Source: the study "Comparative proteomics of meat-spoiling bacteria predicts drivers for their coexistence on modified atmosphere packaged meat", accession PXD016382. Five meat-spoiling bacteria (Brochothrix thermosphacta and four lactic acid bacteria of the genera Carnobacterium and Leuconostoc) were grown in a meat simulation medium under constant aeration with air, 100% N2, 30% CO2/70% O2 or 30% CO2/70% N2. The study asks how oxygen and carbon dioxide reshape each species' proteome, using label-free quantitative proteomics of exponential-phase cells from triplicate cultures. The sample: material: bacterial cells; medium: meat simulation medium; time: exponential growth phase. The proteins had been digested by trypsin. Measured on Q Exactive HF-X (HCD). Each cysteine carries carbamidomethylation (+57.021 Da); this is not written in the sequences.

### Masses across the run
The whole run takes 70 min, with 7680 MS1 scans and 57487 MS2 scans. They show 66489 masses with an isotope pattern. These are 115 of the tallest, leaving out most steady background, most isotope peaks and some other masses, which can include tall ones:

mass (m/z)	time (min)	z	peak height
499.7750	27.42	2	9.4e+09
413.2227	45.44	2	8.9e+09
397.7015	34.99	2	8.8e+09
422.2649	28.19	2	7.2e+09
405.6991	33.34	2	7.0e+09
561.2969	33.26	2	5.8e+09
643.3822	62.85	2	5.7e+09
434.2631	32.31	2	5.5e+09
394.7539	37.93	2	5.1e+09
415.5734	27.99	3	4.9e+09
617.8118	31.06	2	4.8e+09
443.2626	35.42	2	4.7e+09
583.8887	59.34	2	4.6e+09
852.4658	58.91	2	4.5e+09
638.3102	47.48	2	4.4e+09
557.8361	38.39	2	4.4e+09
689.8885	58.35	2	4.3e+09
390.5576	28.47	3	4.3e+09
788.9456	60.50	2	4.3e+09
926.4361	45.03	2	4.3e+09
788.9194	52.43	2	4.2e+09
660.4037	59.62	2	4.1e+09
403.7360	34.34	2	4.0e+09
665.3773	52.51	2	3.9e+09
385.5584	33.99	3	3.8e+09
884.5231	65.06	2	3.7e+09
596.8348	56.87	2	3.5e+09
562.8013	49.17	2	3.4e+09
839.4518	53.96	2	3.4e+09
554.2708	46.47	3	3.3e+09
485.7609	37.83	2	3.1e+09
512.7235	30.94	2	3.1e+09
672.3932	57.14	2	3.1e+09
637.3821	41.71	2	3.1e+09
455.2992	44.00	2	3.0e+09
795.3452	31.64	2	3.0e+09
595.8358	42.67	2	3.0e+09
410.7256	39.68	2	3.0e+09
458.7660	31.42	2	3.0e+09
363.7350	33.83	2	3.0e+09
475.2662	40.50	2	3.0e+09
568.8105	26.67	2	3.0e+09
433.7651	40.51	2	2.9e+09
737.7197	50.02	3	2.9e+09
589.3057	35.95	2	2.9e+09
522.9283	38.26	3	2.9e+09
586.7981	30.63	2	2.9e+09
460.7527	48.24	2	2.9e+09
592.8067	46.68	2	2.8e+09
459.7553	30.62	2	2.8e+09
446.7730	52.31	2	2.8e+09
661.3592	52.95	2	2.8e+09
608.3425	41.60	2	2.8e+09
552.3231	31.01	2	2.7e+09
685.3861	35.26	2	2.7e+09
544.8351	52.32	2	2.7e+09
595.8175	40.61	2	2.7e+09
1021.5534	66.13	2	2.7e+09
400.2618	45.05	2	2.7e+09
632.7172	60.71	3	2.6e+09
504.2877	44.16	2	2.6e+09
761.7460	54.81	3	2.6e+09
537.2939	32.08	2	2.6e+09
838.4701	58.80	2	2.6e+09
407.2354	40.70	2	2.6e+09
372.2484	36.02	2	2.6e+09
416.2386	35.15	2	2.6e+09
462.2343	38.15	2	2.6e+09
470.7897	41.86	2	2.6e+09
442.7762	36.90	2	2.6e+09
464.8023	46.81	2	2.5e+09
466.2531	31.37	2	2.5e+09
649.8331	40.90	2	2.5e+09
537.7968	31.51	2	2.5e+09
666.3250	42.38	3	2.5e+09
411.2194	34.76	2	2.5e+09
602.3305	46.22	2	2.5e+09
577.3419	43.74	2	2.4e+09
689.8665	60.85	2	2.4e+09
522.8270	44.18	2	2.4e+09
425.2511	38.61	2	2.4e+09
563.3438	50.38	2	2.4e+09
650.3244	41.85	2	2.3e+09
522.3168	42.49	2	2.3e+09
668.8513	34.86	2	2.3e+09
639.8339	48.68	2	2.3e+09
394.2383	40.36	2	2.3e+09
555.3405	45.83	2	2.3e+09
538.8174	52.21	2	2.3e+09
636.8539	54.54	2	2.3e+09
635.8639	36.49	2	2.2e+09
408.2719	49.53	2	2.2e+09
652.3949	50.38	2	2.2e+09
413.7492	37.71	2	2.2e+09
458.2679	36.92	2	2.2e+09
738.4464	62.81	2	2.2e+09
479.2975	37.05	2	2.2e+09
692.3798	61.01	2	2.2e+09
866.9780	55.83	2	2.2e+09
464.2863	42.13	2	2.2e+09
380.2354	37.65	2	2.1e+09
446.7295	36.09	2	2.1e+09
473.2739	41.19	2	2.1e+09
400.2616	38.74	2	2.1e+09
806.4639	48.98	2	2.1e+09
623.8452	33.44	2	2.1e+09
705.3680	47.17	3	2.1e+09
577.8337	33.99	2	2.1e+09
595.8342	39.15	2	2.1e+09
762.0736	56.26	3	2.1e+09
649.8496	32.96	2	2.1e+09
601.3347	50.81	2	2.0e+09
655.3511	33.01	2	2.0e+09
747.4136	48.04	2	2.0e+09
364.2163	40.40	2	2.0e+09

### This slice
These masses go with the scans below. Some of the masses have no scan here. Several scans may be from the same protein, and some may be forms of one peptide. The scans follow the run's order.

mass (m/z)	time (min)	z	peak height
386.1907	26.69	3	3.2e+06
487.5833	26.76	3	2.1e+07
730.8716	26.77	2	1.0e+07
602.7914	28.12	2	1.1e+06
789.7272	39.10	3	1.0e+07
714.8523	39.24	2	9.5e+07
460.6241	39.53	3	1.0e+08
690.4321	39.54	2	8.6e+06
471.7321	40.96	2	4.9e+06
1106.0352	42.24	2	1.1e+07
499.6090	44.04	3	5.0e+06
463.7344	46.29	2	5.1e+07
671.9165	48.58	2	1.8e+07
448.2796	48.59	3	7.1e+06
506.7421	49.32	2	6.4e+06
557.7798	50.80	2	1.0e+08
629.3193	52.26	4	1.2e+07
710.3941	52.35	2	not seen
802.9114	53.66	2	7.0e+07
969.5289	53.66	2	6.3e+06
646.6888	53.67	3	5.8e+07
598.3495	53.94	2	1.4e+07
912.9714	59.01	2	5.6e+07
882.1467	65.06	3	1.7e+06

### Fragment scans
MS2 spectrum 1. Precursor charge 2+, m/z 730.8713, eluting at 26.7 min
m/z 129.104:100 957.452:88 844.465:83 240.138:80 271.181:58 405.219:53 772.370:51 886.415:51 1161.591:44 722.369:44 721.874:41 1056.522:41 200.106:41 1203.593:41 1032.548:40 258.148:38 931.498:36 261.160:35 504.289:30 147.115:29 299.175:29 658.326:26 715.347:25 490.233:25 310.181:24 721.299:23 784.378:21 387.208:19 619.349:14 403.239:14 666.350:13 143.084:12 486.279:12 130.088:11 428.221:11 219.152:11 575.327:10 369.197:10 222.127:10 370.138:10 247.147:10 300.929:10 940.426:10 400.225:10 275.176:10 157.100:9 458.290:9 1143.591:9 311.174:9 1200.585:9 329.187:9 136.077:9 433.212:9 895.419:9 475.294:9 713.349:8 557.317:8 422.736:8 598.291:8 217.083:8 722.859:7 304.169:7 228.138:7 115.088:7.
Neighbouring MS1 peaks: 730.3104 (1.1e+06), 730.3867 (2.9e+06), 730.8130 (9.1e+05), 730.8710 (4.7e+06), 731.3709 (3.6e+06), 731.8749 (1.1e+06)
Possible peptides:
- EKFVANGGPAGGDGGK 99%
Protein: GTPase Obg (obgE, A0A2X0QI09)
Peak assignments:
y1-18 129.104
y1-17 130.088
y1 147.115
FV-28 internal 219.152
b2-18 240.138
FV internal 247.147
b2 258.148
y3 261.160
b3-18 387.208
b3 405.219
y5 433.212
b4-18 486.279
y6 490.233
b4 504.289
b5-18 557.317
b5 575.327
y8 658.326
y15^2 666.350
y9 715.347
y10 772.370
y11 886.415
y12-17 940.426
y12 957.452
y13 1056.522
b13 1200.585
y14 1203.593

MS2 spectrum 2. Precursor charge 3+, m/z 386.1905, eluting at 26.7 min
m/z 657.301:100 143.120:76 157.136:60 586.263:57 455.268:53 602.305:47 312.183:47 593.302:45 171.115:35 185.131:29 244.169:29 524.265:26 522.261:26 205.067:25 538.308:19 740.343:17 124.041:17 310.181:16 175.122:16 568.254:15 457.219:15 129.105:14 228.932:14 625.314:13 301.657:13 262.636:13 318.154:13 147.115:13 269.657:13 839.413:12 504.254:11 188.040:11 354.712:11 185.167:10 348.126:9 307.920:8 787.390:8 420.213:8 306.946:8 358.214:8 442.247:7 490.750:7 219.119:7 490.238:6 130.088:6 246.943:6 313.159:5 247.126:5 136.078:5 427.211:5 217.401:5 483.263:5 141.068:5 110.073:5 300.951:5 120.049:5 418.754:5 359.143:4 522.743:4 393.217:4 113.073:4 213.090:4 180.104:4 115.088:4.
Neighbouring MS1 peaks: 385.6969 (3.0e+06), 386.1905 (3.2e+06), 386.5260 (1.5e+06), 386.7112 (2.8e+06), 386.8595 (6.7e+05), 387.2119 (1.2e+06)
Possible peptides:
- LGM(ox)VDTPDHR 99%
Protein: GTPase Obg (obgE, A0A2X0QI09)
Peak assignments:
imm H 110.073
a2 143.120
b2 171.115
y1 175.122
y4^2 262.636
y2 312.183
y5^2 313.159
b3 318.154
y7^2 420.213
y3 427.211
y4 524.265
y5 625.314
y6 740.343
y7 839.413

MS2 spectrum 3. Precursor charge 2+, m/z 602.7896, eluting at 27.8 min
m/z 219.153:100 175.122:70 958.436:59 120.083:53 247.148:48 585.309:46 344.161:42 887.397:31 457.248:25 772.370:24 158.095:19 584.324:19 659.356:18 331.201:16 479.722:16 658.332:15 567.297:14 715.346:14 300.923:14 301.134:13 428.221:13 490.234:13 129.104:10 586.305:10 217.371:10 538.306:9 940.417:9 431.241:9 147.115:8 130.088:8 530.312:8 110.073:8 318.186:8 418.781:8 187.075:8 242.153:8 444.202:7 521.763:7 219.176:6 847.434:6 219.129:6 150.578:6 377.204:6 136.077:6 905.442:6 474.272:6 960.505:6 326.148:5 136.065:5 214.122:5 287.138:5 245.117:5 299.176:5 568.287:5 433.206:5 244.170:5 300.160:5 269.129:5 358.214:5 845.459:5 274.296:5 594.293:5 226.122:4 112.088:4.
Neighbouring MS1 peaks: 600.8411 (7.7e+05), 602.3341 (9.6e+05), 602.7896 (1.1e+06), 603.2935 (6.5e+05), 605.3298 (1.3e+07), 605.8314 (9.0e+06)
Possible peptides:
- FVAN(deam)GGPAGGDGGK 99%
Protein: GTPase Obg (obgE, A0A2X0QI09)
Peak assignments:
imm F 120.083
y1-18 129.104
y1-17 130.088
y1 147.115
AN(deam) internal 187.075
a2 219.153
GPA internal 226.122
b2 247.148
b3 318.186
y11^2 444.202
y12^2 479.722
b5 490.234
y8 658.332
b8 715.346
b9 772.370
y11 887.397
y12-18 940.417
y12 958.436

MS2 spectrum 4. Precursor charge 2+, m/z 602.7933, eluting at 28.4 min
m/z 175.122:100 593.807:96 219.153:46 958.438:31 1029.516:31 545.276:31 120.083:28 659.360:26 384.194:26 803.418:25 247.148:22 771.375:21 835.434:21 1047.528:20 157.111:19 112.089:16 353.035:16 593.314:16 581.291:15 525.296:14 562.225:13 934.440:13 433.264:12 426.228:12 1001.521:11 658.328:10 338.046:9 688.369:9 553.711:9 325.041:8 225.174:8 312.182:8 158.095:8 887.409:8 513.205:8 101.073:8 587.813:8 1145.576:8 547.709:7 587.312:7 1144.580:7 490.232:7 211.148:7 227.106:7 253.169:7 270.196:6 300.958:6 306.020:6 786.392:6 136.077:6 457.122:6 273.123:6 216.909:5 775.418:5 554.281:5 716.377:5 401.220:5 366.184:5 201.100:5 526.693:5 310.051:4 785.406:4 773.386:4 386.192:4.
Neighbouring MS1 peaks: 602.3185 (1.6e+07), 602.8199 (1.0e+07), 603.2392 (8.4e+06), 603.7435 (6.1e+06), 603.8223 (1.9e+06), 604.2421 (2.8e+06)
Same neutral mass and time as scan 3, whose b2, b5, y8, y11 and y12 are here too. So this is probably the same peptide, though this scan can't settle it alone.
Possible peptides: no confident match

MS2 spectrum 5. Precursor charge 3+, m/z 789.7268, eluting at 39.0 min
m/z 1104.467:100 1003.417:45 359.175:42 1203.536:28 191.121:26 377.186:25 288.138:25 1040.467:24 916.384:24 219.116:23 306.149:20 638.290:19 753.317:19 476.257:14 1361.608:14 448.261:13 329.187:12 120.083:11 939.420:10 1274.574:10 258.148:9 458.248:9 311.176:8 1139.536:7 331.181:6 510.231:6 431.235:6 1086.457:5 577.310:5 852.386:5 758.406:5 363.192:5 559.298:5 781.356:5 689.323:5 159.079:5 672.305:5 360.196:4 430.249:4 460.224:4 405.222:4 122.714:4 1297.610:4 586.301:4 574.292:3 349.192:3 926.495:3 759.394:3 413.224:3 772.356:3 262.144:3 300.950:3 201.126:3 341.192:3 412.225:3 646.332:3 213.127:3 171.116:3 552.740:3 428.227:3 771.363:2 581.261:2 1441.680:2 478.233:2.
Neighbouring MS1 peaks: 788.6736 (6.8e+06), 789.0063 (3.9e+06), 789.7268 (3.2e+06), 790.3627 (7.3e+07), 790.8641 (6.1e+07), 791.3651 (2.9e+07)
Possible peptides:
- RFATPANPAPEISENGEPGQER 90%
Protein: GTPase Obg (obgE, A0A2X0QI09)
Peak assignments:
imm F 120.083
b8^2 428.227
b4-18 458.248
b4 476.257
y5 586.301
b7 758.406
y7 772.356
b9 926.495
y13 1441.680
Apparently also in the isolation window: AFSAVTSYDGAM(ox)TDK [z=2] - b2 219.116, y2 262.144, b3 306.149, y3 363.192, b4 377.186, y4 510.231, y6 638.290, y7 753.317, y8 916.384, y9 1003.417, y10 1104.467, y11 1203.536, y12 1274.574, y13 1361.608

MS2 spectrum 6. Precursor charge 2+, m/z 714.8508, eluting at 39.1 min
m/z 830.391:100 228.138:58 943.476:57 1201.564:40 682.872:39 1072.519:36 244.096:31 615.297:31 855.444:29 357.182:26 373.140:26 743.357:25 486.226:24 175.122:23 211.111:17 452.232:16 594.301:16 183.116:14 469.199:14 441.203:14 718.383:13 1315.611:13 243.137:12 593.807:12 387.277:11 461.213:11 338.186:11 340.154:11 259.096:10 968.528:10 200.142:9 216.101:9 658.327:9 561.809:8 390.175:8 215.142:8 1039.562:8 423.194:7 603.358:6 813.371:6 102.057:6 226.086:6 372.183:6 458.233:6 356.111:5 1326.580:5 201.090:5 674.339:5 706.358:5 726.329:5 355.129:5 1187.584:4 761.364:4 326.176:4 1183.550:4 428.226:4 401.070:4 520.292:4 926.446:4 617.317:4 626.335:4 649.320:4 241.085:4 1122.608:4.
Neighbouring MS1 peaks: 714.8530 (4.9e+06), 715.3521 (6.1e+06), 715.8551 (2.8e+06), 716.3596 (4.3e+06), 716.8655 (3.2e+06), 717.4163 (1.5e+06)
Possible peptides:
- INEELSQYNYR 99%
Protein: GTPase Obg (obgE, A0A2X0QI09)
Peak assignments:
imm E 102.057
y1 175.122
a2 200.142
b2-17 211.111
SQ internal 216.101
NE-18 internal 226.086
b2 228.138
EE-18 internal 241.085
NE internal 244.096
EE internal 259.096
y2 338.186
b3-17 340.154
NEE-18 internal 355.129
b3 357.182
y5^2 372.183
NEE internal 373.140
y3 452.232
a4 458.233
b4-17 469.199
b4 486.226
y4 615.297
y5-17 726.329
y5 743.357
y6-17 813.371
y6 830.391
y7-17 926.446
y7 943.476
y8 1072.519
y9-18 1183.550
y9 1201.564
y10 1315.611
Apparently also in the isolation window: IEM(ox)ALHDTDVLR [z=2] - b2 243.137, y3 387.277, b3 390.175, b4 461.213, y5 603.358, y6 718.383, y7 855.444, y8 968.528, y9 1039.562

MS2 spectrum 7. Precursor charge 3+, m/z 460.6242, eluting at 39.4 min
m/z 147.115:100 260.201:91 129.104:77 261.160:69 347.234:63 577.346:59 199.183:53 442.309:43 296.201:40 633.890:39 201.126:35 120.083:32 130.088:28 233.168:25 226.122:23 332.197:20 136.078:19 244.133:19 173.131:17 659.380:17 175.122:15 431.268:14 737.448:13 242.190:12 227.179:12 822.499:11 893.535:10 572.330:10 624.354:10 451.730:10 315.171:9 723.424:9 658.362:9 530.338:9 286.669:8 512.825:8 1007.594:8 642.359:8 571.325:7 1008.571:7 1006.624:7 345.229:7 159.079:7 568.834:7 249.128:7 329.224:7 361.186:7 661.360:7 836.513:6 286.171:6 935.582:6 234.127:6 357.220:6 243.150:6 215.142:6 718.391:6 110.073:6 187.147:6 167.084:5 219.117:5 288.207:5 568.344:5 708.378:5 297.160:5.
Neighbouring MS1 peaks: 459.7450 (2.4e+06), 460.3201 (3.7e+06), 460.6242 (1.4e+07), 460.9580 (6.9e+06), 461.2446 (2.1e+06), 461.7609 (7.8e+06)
Possible peptides:
- LLERPQIVVANK 99%
Protein: GTPase Obg (obgE, A0A2X0QI09)
Peak assignments:
y1-18 129.104
y1-17 130.088
y1 147.115
a2 199.183
b2 227.179
y2-18 243.150
y2-17 244.133
y2 261.160
y3-17 315.171
y3 332.197
y4 431.268
y9^2 512.825
y5 530.338
y10-18^2 568.344
y10-17^2 568.834
y10^2 577.346
y11^2 633.890
b6 737.448

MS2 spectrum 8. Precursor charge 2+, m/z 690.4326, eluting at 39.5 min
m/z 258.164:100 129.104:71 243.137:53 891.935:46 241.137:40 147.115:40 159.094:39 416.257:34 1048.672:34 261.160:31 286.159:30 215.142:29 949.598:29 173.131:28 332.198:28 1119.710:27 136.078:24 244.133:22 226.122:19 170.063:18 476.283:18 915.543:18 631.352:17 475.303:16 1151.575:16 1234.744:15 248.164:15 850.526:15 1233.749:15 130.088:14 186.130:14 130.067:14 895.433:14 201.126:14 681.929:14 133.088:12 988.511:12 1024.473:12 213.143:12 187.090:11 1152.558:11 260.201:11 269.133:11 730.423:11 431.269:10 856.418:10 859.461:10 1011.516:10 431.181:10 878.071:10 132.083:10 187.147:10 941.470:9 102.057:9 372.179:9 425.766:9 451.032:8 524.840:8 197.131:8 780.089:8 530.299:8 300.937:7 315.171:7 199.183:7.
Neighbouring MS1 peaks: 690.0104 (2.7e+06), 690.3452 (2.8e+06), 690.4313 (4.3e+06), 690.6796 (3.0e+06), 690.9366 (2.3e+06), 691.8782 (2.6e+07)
Same neutral mass as scan 7, at another charge and at about the same time. Shared peaks include that scan's y1, y2, y3 and y4.
Possible peptides:
- LLERPQIVVANK 90%
Protein: GTPase Obg (obgE, A0A2X0QI09)
Peak assignments:
imm E 102.057
y1-18 129.104
y1-17 130.088
y1 147.115
a2 199.183
y2-17 244.133
y2 261.160
y3-17 315.171
y3 332.198
b7^2 425.766
y4 431.269
b8^2 475.303
b9^2 524.840
b7 850.526
b8 949.598
b9 1048.672
b10 1119.710
b11 1233.749
b11 13C 1234.744
Apparently also in the isolation window: WVASETDKYEEVTNPATK [z=3] - y2 248.164, b2 286.159, y4 416.257, y5 530.299, y6 631.352, y7 730.423, y8 859.461, y9 988.511, y10 1151.575

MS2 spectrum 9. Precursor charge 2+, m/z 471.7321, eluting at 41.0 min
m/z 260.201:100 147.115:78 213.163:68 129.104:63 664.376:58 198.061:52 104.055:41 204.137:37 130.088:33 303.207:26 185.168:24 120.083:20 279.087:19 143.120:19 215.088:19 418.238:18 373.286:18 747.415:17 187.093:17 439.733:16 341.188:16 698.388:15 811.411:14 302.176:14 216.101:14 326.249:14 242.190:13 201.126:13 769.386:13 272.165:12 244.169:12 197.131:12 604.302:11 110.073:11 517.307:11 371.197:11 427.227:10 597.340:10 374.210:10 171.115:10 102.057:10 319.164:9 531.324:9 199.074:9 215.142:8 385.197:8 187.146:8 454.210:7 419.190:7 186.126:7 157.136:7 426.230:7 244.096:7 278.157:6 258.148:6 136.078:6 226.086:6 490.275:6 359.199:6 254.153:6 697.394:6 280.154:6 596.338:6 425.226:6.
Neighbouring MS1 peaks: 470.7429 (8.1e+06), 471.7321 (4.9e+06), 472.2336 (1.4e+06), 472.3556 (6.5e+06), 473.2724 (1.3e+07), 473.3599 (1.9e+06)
Possible peptides:
- MM(ox)FVDGVK 85%
- M(ox)MFVDGVK 10%
Protein: GTPase Obg (obgE, A0A2X0QI09)
Peak assignments for the leading candidate:
imm M 104.055
imm F 120.083
y1-18 129.104
y1-17 130.088
y1 147.115
b2-64 215.088
b2 279.087
y3 303.207
VDGV internal 371.197
y4 418.238
precursor-64^2 439.733
y5 517.307
y6 664.376
y7-64 747.415
y7 811.411

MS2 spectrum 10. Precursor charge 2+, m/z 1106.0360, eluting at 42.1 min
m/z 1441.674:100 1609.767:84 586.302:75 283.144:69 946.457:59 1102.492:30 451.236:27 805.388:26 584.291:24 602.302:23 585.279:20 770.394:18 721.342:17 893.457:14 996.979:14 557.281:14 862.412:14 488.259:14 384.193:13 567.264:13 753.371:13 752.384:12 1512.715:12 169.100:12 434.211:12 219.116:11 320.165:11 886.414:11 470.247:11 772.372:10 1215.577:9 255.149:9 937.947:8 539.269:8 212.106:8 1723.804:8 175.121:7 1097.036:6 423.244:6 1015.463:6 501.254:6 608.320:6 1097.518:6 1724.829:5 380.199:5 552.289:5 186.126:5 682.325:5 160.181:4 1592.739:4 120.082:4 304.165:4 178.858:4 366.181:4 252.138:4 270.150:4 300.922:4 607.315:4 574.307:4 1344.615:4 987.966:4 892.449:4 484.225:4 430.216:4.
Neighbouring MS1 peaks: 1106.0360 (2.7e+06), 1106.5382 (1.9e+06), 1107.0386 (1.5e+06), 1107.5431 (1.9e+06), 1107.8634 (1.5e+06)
Compared with scan 5, the neutral mass is about 156.10 Da lighter. Recurring here: that scan's y5, y7 and y13. Shifted by that mass: scan 5's b4 to 320.165 (b3 here), b7 to 602.302 (b6 here), b9 to 770.394 (b8 here).
Possible peptides:
- FATPANPAPEISENGEPGQER 99%
Protein: GTPase Obg (obgE, A0A2X0QI09)
Peak assignments:
imm F 120.082
PA internal 169.100
y1 175.121
NP internal 212.106
b2 219.116
ATP-18 internal 252.138
ATP internal 270.150
PAN internal 283.144
y2 304.165
b3 320.165
PANP internal 380.199
TPAN internal 384.193
PANPA internal 451.236
b5-18 470.247
b5 488.259
a6 574.307
b6-18 584.291
b6-17 585.279
y5 586.302
b6 602.302
b7-17 682.325
y13^2 721.342
b8-18 752.384
b8-17 753.371
b8 770.394
y7 772.372
y15^2 805.388
y16^2 862.412
y8 886.414
y18-17^2 937.947
y18^2 946.457
y19-18^2 987.966
y19^2 996.979
y9 1015.463
precursor-18^2 1097.036
precursor-17^2 1097.518
y10 1102.492
y11 1215.577
y12 1344.615
y13 1441.674
y14 1512.715
y15-17 1592.739
y15 1609.767
y16 1723.804

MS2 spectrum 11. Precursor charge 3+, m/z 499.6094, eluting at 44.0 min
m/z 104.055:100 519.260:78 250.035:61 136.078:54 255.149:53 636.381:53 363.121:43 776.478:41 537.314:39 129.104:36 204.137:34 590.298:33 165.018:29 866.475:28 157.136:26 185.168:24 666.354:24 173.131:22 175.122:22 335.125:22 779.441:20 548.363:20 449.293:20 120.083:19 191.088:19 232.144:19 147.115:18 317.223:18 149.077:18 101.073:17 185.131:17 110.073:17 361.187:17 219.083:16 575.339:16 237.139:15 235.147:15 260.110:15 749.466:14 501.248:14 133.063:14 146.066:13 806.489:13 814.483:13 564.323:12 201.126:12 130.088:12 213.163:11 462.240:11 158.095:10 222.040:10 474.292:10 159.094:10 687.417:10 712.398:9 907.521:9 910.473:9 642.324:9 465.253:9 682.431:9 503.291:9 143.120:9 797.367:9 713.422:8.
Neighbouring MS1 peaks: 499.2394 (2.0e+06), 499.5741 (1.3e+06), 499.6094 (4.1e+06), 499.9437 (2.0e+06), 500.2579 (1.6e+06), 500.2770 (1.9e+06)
Possible peptides:
- VIVHVIDMAGTEGR 99%
Protein: GTPase Obg (obgE, A0A2X0QI09)
Peak assignments:
imm M 104.055
imm H 110.073
y1-17 158.095
y1 175.122
a2 185.168
b2 213.163
y2 232.144
MAG internal 260.110
y3 361.187
b4 449.293
y4 462.240
HVID internal 465.253
y5-18 501.248
y5 519.260
b5 548.363
y6 590.298
b7 776.478
b8 907.521

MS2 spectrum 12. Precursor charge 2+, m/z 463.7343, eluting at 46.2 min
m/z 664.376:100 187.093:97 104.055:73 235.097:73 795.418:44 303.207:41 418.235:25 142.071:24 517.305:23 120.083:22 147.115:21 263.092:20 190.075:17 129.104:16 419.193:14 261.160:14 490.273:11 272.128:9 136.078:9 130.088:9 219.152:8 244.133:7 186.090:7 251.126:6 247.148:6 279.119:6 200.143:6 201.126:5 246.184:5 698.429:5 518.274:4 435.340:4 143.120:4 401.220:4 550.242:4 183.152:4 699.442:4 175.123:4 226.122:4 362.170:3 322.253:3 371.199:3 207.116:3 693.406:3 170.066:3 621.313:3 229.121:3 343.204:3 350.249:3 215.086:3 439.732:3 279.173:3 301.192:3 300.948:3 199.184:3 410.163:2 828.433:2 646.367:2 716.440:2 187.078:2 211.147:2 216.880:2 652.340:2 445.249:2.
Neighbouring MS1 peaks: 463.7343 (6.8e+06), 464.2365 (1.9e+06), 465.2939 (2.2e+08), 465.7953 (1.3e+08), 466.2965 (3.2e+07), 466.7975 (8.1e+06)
Compared with scan 9, the neutral mass is about 16.00 Da lighter. The peaks in common include that scan's y1, y3, y4, y5 and y6. Moved by the same mass: scan 9's b2 to 263.092, y7 to 795.418.
Possible peptides:
- MMFVDGVK 99%
Protein: GTPase Obg (obgE, A0A2X0QI09)
Peak assignments:
imm M 104.055
imm F 120.083
y1-18 129.104
y1-17 130.088
y1 147.115
FV-28 internal 219.152
a2 235.097
y2 246.184
FV internal 247.148
MF-28 internal 251.126
b2 263.092
VDG internal 272.128
MF internal 279.119
y3 303.207
VDGV internal 371.199
b3 410.163
y4 418.235
y5 517.305
y6-18 646.367
y6 664.376
y7 795.418

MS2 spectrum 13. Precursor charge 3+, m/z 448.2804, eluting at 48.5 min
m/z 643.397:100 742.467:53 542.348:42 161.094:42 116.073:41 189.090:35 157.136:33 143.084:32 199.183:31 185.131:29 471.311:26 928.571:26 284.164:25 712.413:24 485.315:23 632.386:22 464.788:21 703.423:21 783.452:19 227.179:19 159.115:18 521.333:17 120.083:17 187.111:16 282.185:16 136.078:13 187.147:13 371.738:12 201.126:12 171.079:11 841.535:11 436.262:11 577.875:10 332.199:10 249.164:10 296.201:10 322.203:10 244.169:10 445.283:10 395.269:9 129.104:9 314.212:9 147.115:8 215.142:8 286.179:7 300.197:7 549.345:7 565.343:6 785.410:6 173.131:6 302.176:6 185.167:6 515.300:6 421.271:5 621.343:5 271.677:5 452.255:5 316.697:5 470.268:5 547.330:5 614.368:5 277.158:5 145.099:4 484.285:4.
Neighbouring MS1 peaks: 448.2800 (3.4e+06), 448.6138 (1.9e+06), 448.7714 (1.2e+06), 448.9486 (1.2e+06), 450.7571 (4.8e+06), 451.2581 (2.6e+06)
Possible peptides:
- STLLSVVTAARPK 99%
Protein: GTPase Obg (obgE, A0A2X0QI09)
Peak assignments:
y1-18 129.104
AA internal 143.084
y1 147.115
SV-28 internal 159.115
a2 161.094
b2-18 171.079
LS-28 internal 173.131
SV internal 187.111
TL-28 internal 187.147
b2 189.090
LL-28 internal 199.183
LS internal 201.126
TL internal 215.142
LL internal 227.179
y2 244.169
y5^2 271.677
LSV-18 internal 282.185
b3-18 284.164
SVV internal 286.179
LLS-18 internal 296.201
LSV internal 300.197
b3 302.176
LLS internal 314.212
y6^2 322.203
y7^2 371.738
y8^2 421.271
y9^2 464.788
y4 471.311
b5-18 484.285
y10^2 521.333
y5 542.348
y11^2 577.875
y6 643.397
y7 742.467
y8 841.535
y9 928.571

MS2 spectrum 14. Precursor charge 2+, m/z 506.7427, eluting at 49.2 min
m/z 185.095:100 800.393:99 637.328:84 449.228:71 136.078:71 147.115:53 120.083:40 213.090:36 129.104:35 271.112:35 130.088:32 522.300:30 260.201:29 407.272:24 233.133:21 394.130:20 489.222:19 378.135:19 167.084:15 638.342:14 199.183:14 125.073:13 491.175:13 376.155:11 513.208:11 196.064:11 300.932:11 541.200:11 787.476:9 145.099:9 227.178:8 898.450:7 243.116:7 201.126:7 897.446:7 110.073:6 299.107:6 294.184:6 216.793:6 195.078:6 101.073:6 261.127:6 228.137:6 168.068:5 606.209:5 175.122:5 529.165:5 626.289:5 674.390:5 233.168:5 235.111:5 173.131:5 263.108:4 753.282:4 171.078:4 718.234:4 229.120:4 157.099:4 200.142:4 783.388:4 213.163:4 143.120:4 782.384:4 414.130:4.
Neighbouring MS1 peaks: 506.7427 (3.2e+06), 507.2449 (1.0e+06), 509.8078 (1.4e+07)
Possible peptides:
- DPYDDFLK 99%
Protein: GTPase Obg (obgE, A0A2X0QI09)
Peak assignments:
imm F 120.083
y1-18 129.104
y1-17 130.088
imm Y 136.078
y1 147.115
a2 185.095
b2-18 195.078
b2 213.090
PY-28 internal 233.133
DF-28 internal 235.111
y2 260.201
PY internal 261.127
DF internal 263.108
b3 376.155
DDF internal 378.135
YDD internal 394.130
y3 407.272
y7^2 449.228
y4 522.300
YDDF internal 541.200
b5 606.209
y5 637.328
b6 753.282
y6-18 782.384
y6 800.393
y7 897.446
y7 13C 898.450

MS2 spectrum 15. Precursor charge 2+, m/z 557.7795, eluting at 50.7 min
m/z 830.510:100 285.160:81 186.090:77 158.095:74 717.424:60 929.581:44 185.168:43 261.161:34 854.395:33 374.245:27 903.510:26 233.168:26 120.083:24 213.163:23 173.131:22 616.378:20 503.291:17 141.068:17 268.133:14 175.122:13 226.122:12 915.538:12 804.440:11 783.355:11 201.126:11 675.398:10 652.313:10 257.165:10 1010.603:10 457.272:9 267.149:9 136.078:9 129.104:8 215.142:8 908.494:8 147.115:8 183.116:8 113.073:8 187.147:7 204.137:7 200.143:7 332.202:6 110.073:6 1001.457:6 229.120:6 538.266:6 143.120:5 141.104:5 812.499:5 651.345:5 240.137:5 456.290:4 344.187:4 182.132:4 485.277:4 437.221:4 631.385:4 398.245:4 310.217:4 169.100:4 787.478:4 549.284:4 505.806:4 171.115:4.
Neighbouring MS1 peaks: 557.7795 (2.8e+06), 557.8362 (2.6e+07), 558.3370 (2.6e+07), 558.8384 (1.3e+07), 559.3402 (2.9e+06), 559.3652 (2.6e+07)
Possible peptides:
- LFAMTNFDR 99%
Protein: GTPase Obg (obgE, A0A2X0QI09)
Peak assignments:
imm F 120.083
y1-17 158.095
y1 175.122
a2 233.168
b2 261.161
b3 332.202
y3 437.221
y5 652.313
y6 783.355
y7 854.395
y8 1001.457

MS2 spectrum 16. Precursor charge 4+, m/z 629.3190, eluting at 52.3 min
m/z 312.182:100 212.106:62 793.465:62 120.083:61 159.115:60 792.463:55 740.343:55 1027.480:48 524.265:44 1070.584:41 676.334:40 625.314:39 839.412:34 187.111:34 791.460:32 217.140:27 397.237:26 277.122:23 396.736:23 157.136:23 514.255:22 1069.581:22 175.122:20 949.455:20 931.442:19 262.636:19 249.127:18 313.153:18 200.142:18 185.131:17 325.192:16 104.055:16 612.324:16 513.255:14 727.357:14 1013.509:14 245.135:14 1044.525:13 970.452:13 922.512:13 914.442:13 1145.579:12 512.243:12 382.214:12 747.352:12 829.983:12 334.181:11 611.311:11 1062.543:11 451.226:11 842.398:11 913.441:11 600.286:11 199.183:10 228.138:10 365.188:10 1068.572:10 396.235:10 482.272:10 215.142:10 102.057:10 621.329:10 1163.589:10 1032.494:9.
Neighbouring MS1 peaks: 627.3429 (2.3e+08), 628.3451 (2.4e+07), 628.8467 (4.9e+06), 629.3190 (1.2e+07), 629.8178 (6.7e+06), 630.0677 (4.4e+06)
Compared with scan 2, the neutral mass is about 1357.70 Da heavier. Shared peaks include that scan's y1, y2, y4, y4^2, y5, y6 and y7.
Possible peptides:
- IADYHFTTLTPNLGMVDTPDHR 99%
Protein: GTPase Obg (obgE, A0A2X0QI09)
Peak assignments:
imm M 104.055
imm F 120.083
a2 157.136
y1 175.122
b2 185.131
NL-28 internal 200.142
PN internal 212.106
TL internal 215.142
NL internal 228.138
FT internal 249.127
y4^2 262.636
y2 312.182
TPN internal 313.153
PNL internal 325.192
PNLG internal 382.214
y12^3 451.226
PNLGM internal 513.255
y4 524.265
b5 600.286
PNLGMV internal 612.324
y5 625.314
y12^2 676.334
y6 740.343
b6 747.352
y7 839.412
b8-18 931.442
b8 949.455
y8 970.452
y9 1027.480
b19^2 1044.525
b9 1062.543
b10-18 1145.579
b10 1163.589

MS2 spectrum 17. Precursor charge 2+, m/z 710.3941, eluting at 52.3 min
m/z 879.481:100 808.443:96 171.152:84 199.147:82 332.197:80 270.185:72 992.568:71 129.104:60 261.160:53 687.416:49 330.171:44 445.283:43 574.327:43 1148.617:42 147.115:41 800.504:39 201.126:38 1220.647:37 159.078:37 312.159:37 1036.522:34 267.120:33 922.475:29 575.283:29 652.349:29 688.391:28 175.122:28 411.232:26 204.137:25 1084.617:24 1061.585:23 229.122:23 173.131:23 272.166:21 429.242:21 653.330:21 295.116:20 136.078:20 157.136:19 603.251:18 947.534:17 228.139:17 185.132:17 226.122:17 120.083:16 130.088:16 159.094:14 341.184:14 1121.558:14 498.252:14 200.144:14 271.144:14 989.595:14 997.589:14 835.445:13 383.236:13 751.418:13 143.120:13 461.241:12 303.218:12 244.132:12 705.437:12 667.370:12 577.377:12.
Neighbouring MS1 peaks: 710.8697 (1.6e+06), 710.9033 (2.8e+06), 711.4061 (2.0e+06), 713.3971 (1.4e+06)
Possible peptides:
- TGLSNM(ox)LLEIANK 90%
Protein: GTPase Obg (obgE, A0A2X0QI09)
Peak assignments:
y1-18 129.104
y1-17 130.088
y1 147.115
b2 159.078
y2-17 244.132
y2 261.160
b3 272.166
y3 332.197
b4-18 341.184
y4 445.283
y5 574.327
b6-17 603.251
y6 687.416
y7 800.504
y8 947.534
y9-64 997.589
y9 1061.585
y10-64 1084.617
y10 1148.617
Apparently also in the isolation window: LDTVIAGVYNISR [z=2] - y1 175.122, b2 229.122, b3 330.171, b4 429.242, y5 652.349, y6 751.418, y7 808.443, y8 879.481, y9 992.568

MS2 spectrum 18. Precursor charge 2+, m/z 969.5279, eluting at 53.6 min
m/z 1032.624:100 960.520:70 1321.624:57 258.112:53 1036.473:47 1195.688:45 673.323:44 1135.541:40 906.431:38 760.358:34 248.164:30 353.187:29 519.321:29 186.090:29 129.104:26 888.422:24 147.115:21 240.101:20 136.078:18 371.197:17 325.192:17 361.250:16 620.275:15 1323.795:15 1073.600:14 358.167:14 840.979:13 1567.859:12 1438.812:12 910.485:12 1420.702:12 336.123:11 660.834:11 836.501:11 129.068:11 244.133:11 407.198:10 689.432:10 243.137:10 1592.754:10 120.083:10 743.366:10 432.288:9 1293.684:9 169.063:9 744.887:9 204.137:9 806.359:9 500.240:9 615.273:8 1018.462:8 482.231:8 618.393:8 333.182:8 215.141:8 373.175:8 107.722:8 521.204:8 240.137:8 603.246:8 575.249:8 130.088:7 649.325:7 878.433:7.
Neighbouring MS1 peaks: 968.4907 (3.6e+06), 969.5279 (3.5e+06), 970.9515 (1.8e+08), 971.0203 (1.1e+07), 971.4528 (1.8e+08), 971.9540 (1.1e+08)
Possible peptides:
- EQIEDKYPVFAVSALTK 99%
Protein: GTPase Obg (obgE, A0A2X0QI09)
Peak assignments:
imm F 120.083
y1-18 129.104
y1-17 130.088
imm Y 136.078
y1 147.115
LT internal 215.141
b2-18 240.101
IE internal 243.137
DK internal 244.133
y2 248.164
b2 258.112
b3-18 353.187
IED internal 358.167
y3 361.250
b3 371.197
EDK internal 373.175
DKY internal 407.198
y4 432.288
b4-18 482.231
b4 500.240
y5 519.321
b5 615.273
y6 618.393
b11^2 660.834
y7 689.432
b6 743.366
b13-18^2 744.887
y8 836.501
y15^2 840.979
a7 878.433
b7-18 888.422
b7 906.431
precursor-18^2 960.520
y10 1032.624
y11 1195.688
y12 1323.795
y13 1438.812
y14 1567.859

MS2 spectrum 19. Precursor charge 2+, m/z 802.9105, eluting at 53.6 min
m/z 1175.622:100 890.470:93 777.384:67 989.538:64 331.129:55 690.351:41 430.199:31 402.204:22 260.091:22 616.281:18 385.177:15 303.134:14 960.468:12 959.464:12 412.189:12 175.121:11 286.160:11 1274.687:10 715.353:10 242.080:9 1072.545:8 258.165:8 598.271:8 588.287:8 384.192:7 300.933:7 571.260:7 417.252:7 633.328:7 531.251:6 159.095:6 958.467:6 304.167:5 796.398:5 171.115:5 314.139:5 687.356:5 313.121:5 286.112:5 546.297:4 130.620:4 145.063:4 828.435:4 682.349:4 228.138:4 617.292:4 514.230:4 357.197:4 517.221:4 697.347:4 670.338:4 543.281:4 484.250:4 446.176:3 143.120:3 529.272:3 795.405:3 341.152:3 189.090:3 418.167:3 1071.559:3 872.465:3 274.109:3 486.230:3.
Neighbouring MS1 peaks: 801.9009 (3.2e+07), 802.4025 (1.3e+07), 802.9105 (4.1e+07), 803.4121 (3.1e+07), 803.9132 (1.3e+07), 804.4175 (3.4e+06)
Possible peptides:
- GSDAVWVLSGSEIER 99%
Protein: GTPase Obg (obgE, A0A2X0QI09)
Peak assignments:
AV-28 internal 143.120
b2 145.063
imm W 159.095
AV internal 171.115
y1 175.121
b3-18 242.080
VW-28 internal 258.165
b3 260.091
SDA internal 274.109
VW internal 286.160
a4 303.134
y2 304.167
b4-18 313.121
b4 331.129
AVW internal 357.197
a5 402.204
b5-18 412.189
y3 417.252
b5 430.199
y4-17 529.272
y4 546.297
a6 588.287
b6-18 598.271
b6 616.281
y5 633.328
a7 687.356
y6 690.351
b7 715.353
y7 777.384
b8 828.435
y8-18 872.465
y8 890.470
y9 989.538
y10 1175.622
y11 1274.687

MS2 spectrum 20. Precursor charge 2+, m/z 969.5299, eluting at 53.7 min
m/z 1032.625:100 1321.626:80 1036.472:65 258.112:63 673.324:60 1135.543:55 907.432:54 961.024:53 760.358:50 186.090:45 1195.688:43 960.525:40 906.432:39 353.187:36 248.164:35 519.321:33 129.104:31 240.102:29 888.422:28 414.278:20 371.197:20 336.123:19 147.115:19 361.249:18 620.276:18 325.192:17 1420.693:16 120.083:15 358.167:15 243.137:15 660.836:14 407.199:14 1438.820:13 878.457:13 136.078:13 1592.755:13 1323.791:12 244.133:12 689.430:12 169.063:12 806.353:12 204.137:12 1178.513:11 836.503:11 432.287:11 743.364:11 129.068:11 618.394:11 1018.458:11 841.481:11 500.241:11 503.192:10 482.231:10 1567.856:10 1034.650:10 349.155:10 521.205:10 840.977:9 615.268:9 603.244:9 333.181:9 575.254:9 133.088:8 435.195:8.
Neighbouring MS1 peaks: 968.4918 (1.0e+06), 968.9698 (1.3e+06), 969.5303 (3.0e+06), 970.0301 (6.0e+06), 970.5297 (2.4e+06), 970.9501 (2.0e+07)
Same precursor as scan 18 and at about the same time. Shared peaks include that scan's y7, y8, y10, y11, y12, y13, y14 and y15^2.
Possible peptides:
- EQIEDKYPVFAVSALTK 99%
Protein: GTPase Obg (obgE, A0A2X0QI09)
Peak assignments:
imm F 120.083
y1-18 129.104
imm Y 136.078
y1 147.115
b2-18 240.102
IE internal 243.137
DK internal 244.133
y2 248.164
b2 258.112
b3-18 353.187
IED internal 358.167
y3 361.249
b3 371.197
DKY internal 407.199
y4-18 414.278
y4 432.287
b4-18 482.231
b4 500.241
y5 519.321
b5 615.268
y6 618.394
b11^2 660.836
y7 689.430
b6 743.364
y8 836.503
y15^2 840.977
y15^2 13C 841.481
b7-18 888.422
b7 906.432
precursor-18^2 960.525
precursor-17^2 961.024
y10 1032.625
y11 1195.688
y12 1323.791
y13 1438.820
y14 1567.856

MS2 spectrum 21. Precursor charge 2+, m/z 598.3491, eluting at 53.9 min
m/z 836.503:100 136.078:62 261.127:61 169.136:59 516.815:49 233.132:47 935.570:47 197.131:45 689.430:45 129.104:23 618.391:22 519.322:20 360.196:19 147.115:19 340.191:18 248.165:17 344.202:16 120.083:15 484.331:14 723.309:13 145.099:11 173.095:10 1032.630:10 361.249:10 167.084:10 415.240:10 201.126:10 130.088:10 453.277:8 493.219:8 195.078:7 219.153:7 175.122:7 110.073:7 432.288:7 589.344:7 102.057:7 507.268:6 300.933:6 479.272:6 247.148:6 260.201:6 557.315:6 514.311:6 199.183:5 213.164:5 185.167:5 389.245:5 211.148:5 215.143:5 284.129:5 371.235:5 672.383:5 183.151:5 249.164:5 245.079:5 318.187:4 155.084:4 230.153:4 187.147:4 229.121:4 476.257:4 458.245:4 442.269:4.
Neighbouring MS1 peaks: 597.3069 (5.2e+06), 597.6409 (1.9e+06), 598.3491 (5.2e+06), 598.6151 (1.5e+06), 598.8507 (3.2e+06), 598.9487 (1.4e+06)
Compared with scan 18, this peptide measures about 742.36 Da lighter. Shared peaks include scan 18's y2, y3, y4, y5, y6, y7, y8 and y10.
Possible peptides:
- YPVFAVSALTK 99%
Protein: GTPase Obg (obgE, A0A2X0QI09)
Peak assignments:
imm F 120.083
y1-18 129.104
y1-17 130.088
imm Y 136.078
y1 147.115
PV-28 internal 169.136
LT-28 internal 187.147
PV internal 197.131
LT internal 215.143
VF-28 internal 219.153
y2-18 230.153
a2 233.132
VF internal 247.148
y2 248.165
b2 261.127
VFA internal 318.187
PVF internal 344.202
b3 360.196
y3 361.249
VSAL internal 371.235
PVFA internal 415.240
y4 432.288
a4 479.272
b4 507.268
PVFAV internal 514.311
y10^2 516.815
y5 519.322
precursor-18^2 589.344
y6 618.391
y7 689.430
y8 836.503
y9 935.570
y10 1032.630

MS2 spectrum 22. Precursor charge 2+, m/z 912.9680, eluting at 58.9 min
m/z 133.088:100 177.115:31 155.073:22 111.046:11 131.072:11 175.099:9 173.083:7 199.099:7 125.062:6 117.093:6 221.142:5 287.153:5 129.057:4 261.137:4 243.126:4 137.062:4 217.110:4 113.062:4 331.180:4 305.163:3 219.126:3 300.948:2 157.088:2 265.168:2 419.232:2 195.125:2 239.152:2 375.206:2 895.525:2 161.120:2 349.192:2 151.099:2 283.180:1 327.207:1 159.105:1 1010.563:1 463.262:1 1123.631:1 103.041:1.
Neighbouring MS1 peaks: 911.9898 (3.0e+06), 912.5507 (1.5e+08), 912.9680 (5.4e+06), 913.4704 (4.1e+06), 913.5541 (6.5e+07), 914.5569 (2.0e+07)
Possible peptides:
- DADTGELLADLITHGQR 60%
Protein: GTPase Obg (obgE, A0A2X0QI09), if the peptide is right
Peak assignments:
y10 1123.631

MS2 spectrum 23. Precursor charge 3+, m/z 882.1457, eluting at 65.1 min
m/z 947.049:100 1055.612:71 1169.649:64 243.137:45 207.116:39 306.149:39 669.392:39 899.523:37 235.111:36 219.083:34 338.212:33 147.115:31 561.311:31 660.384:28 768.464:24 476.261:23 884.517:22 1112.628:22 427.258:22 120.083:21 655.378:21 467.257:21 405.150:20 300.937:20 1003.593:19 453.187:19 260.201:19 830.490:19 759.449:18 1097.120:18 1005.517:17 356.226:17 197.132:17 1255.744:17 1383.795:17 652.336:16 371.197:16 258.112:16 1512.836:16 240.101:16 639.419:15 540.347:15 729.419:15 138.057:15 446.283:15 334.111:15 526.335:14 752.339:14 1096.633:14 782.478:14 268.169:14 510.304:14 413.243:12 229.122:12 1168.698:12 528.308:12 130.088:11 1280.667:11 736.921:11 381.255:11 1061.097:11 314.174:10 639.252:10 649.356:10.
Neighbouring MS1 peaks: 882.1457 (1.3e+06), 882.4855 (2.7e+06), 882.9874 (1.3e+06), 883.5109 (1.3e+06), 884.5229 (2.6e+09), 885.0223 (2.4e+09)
Possible peptides:
- SFAM(ox)ADLPGLIEGASLGVGLGHQFLK 99%
Protein: GTPase Obg (obgE, A0A2X0QI09)
Peak assignments:
imm F 120.083
y1-17 130.088
y1 147.115
a2 207.116
AM(ox) internal 219.083
DL internal 229.122
b2 235.111
EGA-18 internal 240.101
IE internal 243.137
EGA internal 258.112
y2 260.201
y4^2 268.169
b3 306.149
M(ox)AD internal 334.111
LIE-18 internal 338.212
LIE internal 356.226
IEGA internal 371.197
LPGL internal 381.255
AM(ox)AD internal 405.150
y7-17^2 413.243
b4 453.187
y10^2 528.308
b6 639.252
y13-17^2 655.378
y6 729.419
b7 752.339
y8 899.523
y19^2 947.049
y20^2 1003.593
y10 1055.612
y21^2 1061.097
y22^2 1096.633
y11 1168.698
y12 1255.744
y14 1383.795
y15 1512.836

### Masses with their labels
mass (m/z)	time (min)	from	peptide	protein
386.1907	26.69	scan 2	LGM(ox)VDTPDHR	obgE
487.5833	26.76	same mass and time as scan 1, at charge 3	EKFVANGGPAGGDGGK	obgE
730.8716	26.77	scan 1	EKFVANGGPAGGDGGK	obgE
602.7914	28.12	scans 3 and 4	FVAN(deam)GGPAGGDGGK	obgE
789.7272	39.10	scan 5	RFATPANPAPEISENGEPGQER	obgE
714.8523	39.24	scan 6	INEELSQYNYR	obgE
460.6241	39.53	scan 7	LLERPQIVVANK	obgE
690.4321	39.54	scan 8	LLERPQIVVANK	obgE
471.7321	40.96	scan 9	MM(ox)FVDGVK (site uncertain)	obgE
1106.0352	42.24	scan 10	FATPANPAPEISENGEPGQER	obgE
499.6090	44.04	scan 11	VIVHVIDMAGTEGR	obgE
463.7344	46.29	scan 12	MMFVDGVK	obgE
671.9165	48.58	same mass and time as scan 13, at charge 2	STLLSVVTAARPK	obgE
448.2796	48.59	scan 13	STLLSVVTAARPK	obgE
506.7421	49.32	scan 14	DPYDDFLK	obgE
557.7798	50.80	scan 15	LFAMTNFDR	obgE
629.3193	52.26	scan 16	IADYHFTTLTPNLGMVDTPDHR	obgE
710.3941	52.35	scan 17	TGLSNM(ox)LLEIANK	obgE
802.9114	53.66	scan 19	GSDAVWVLSGSEIER	obgE
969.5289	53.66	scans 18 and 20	EQIEDKYPVFAVSALTK	obgE
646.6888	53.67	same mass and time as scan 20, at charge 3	EQIEDKYPVFAVSALTK	obgE
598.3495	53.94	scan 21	YPVFAVSALTK	obgE
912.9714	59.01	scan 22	DADTGELLADLITHGQR (uncertain)	obgE, if the peptide is right
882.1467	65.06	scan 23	SFAM(ox)ADLPGLIEGASLGVGLGHQFLK	obgE

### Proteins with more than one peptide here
- Scans 1, 2, 3, 5, 6, 7, 8, 9, 10, 11, 12, 13, 14, 15, 16, 17, 18, 19, 20, 21 and 23: 18 peptides of GTPase Obg (obgE, A0A2X0QI09). These scans cover residues 1-8, 26-41, 129-150, 173-233, 240-284, 299-328 and 363-386 of its 428 residues. Scan 22 may belong here too.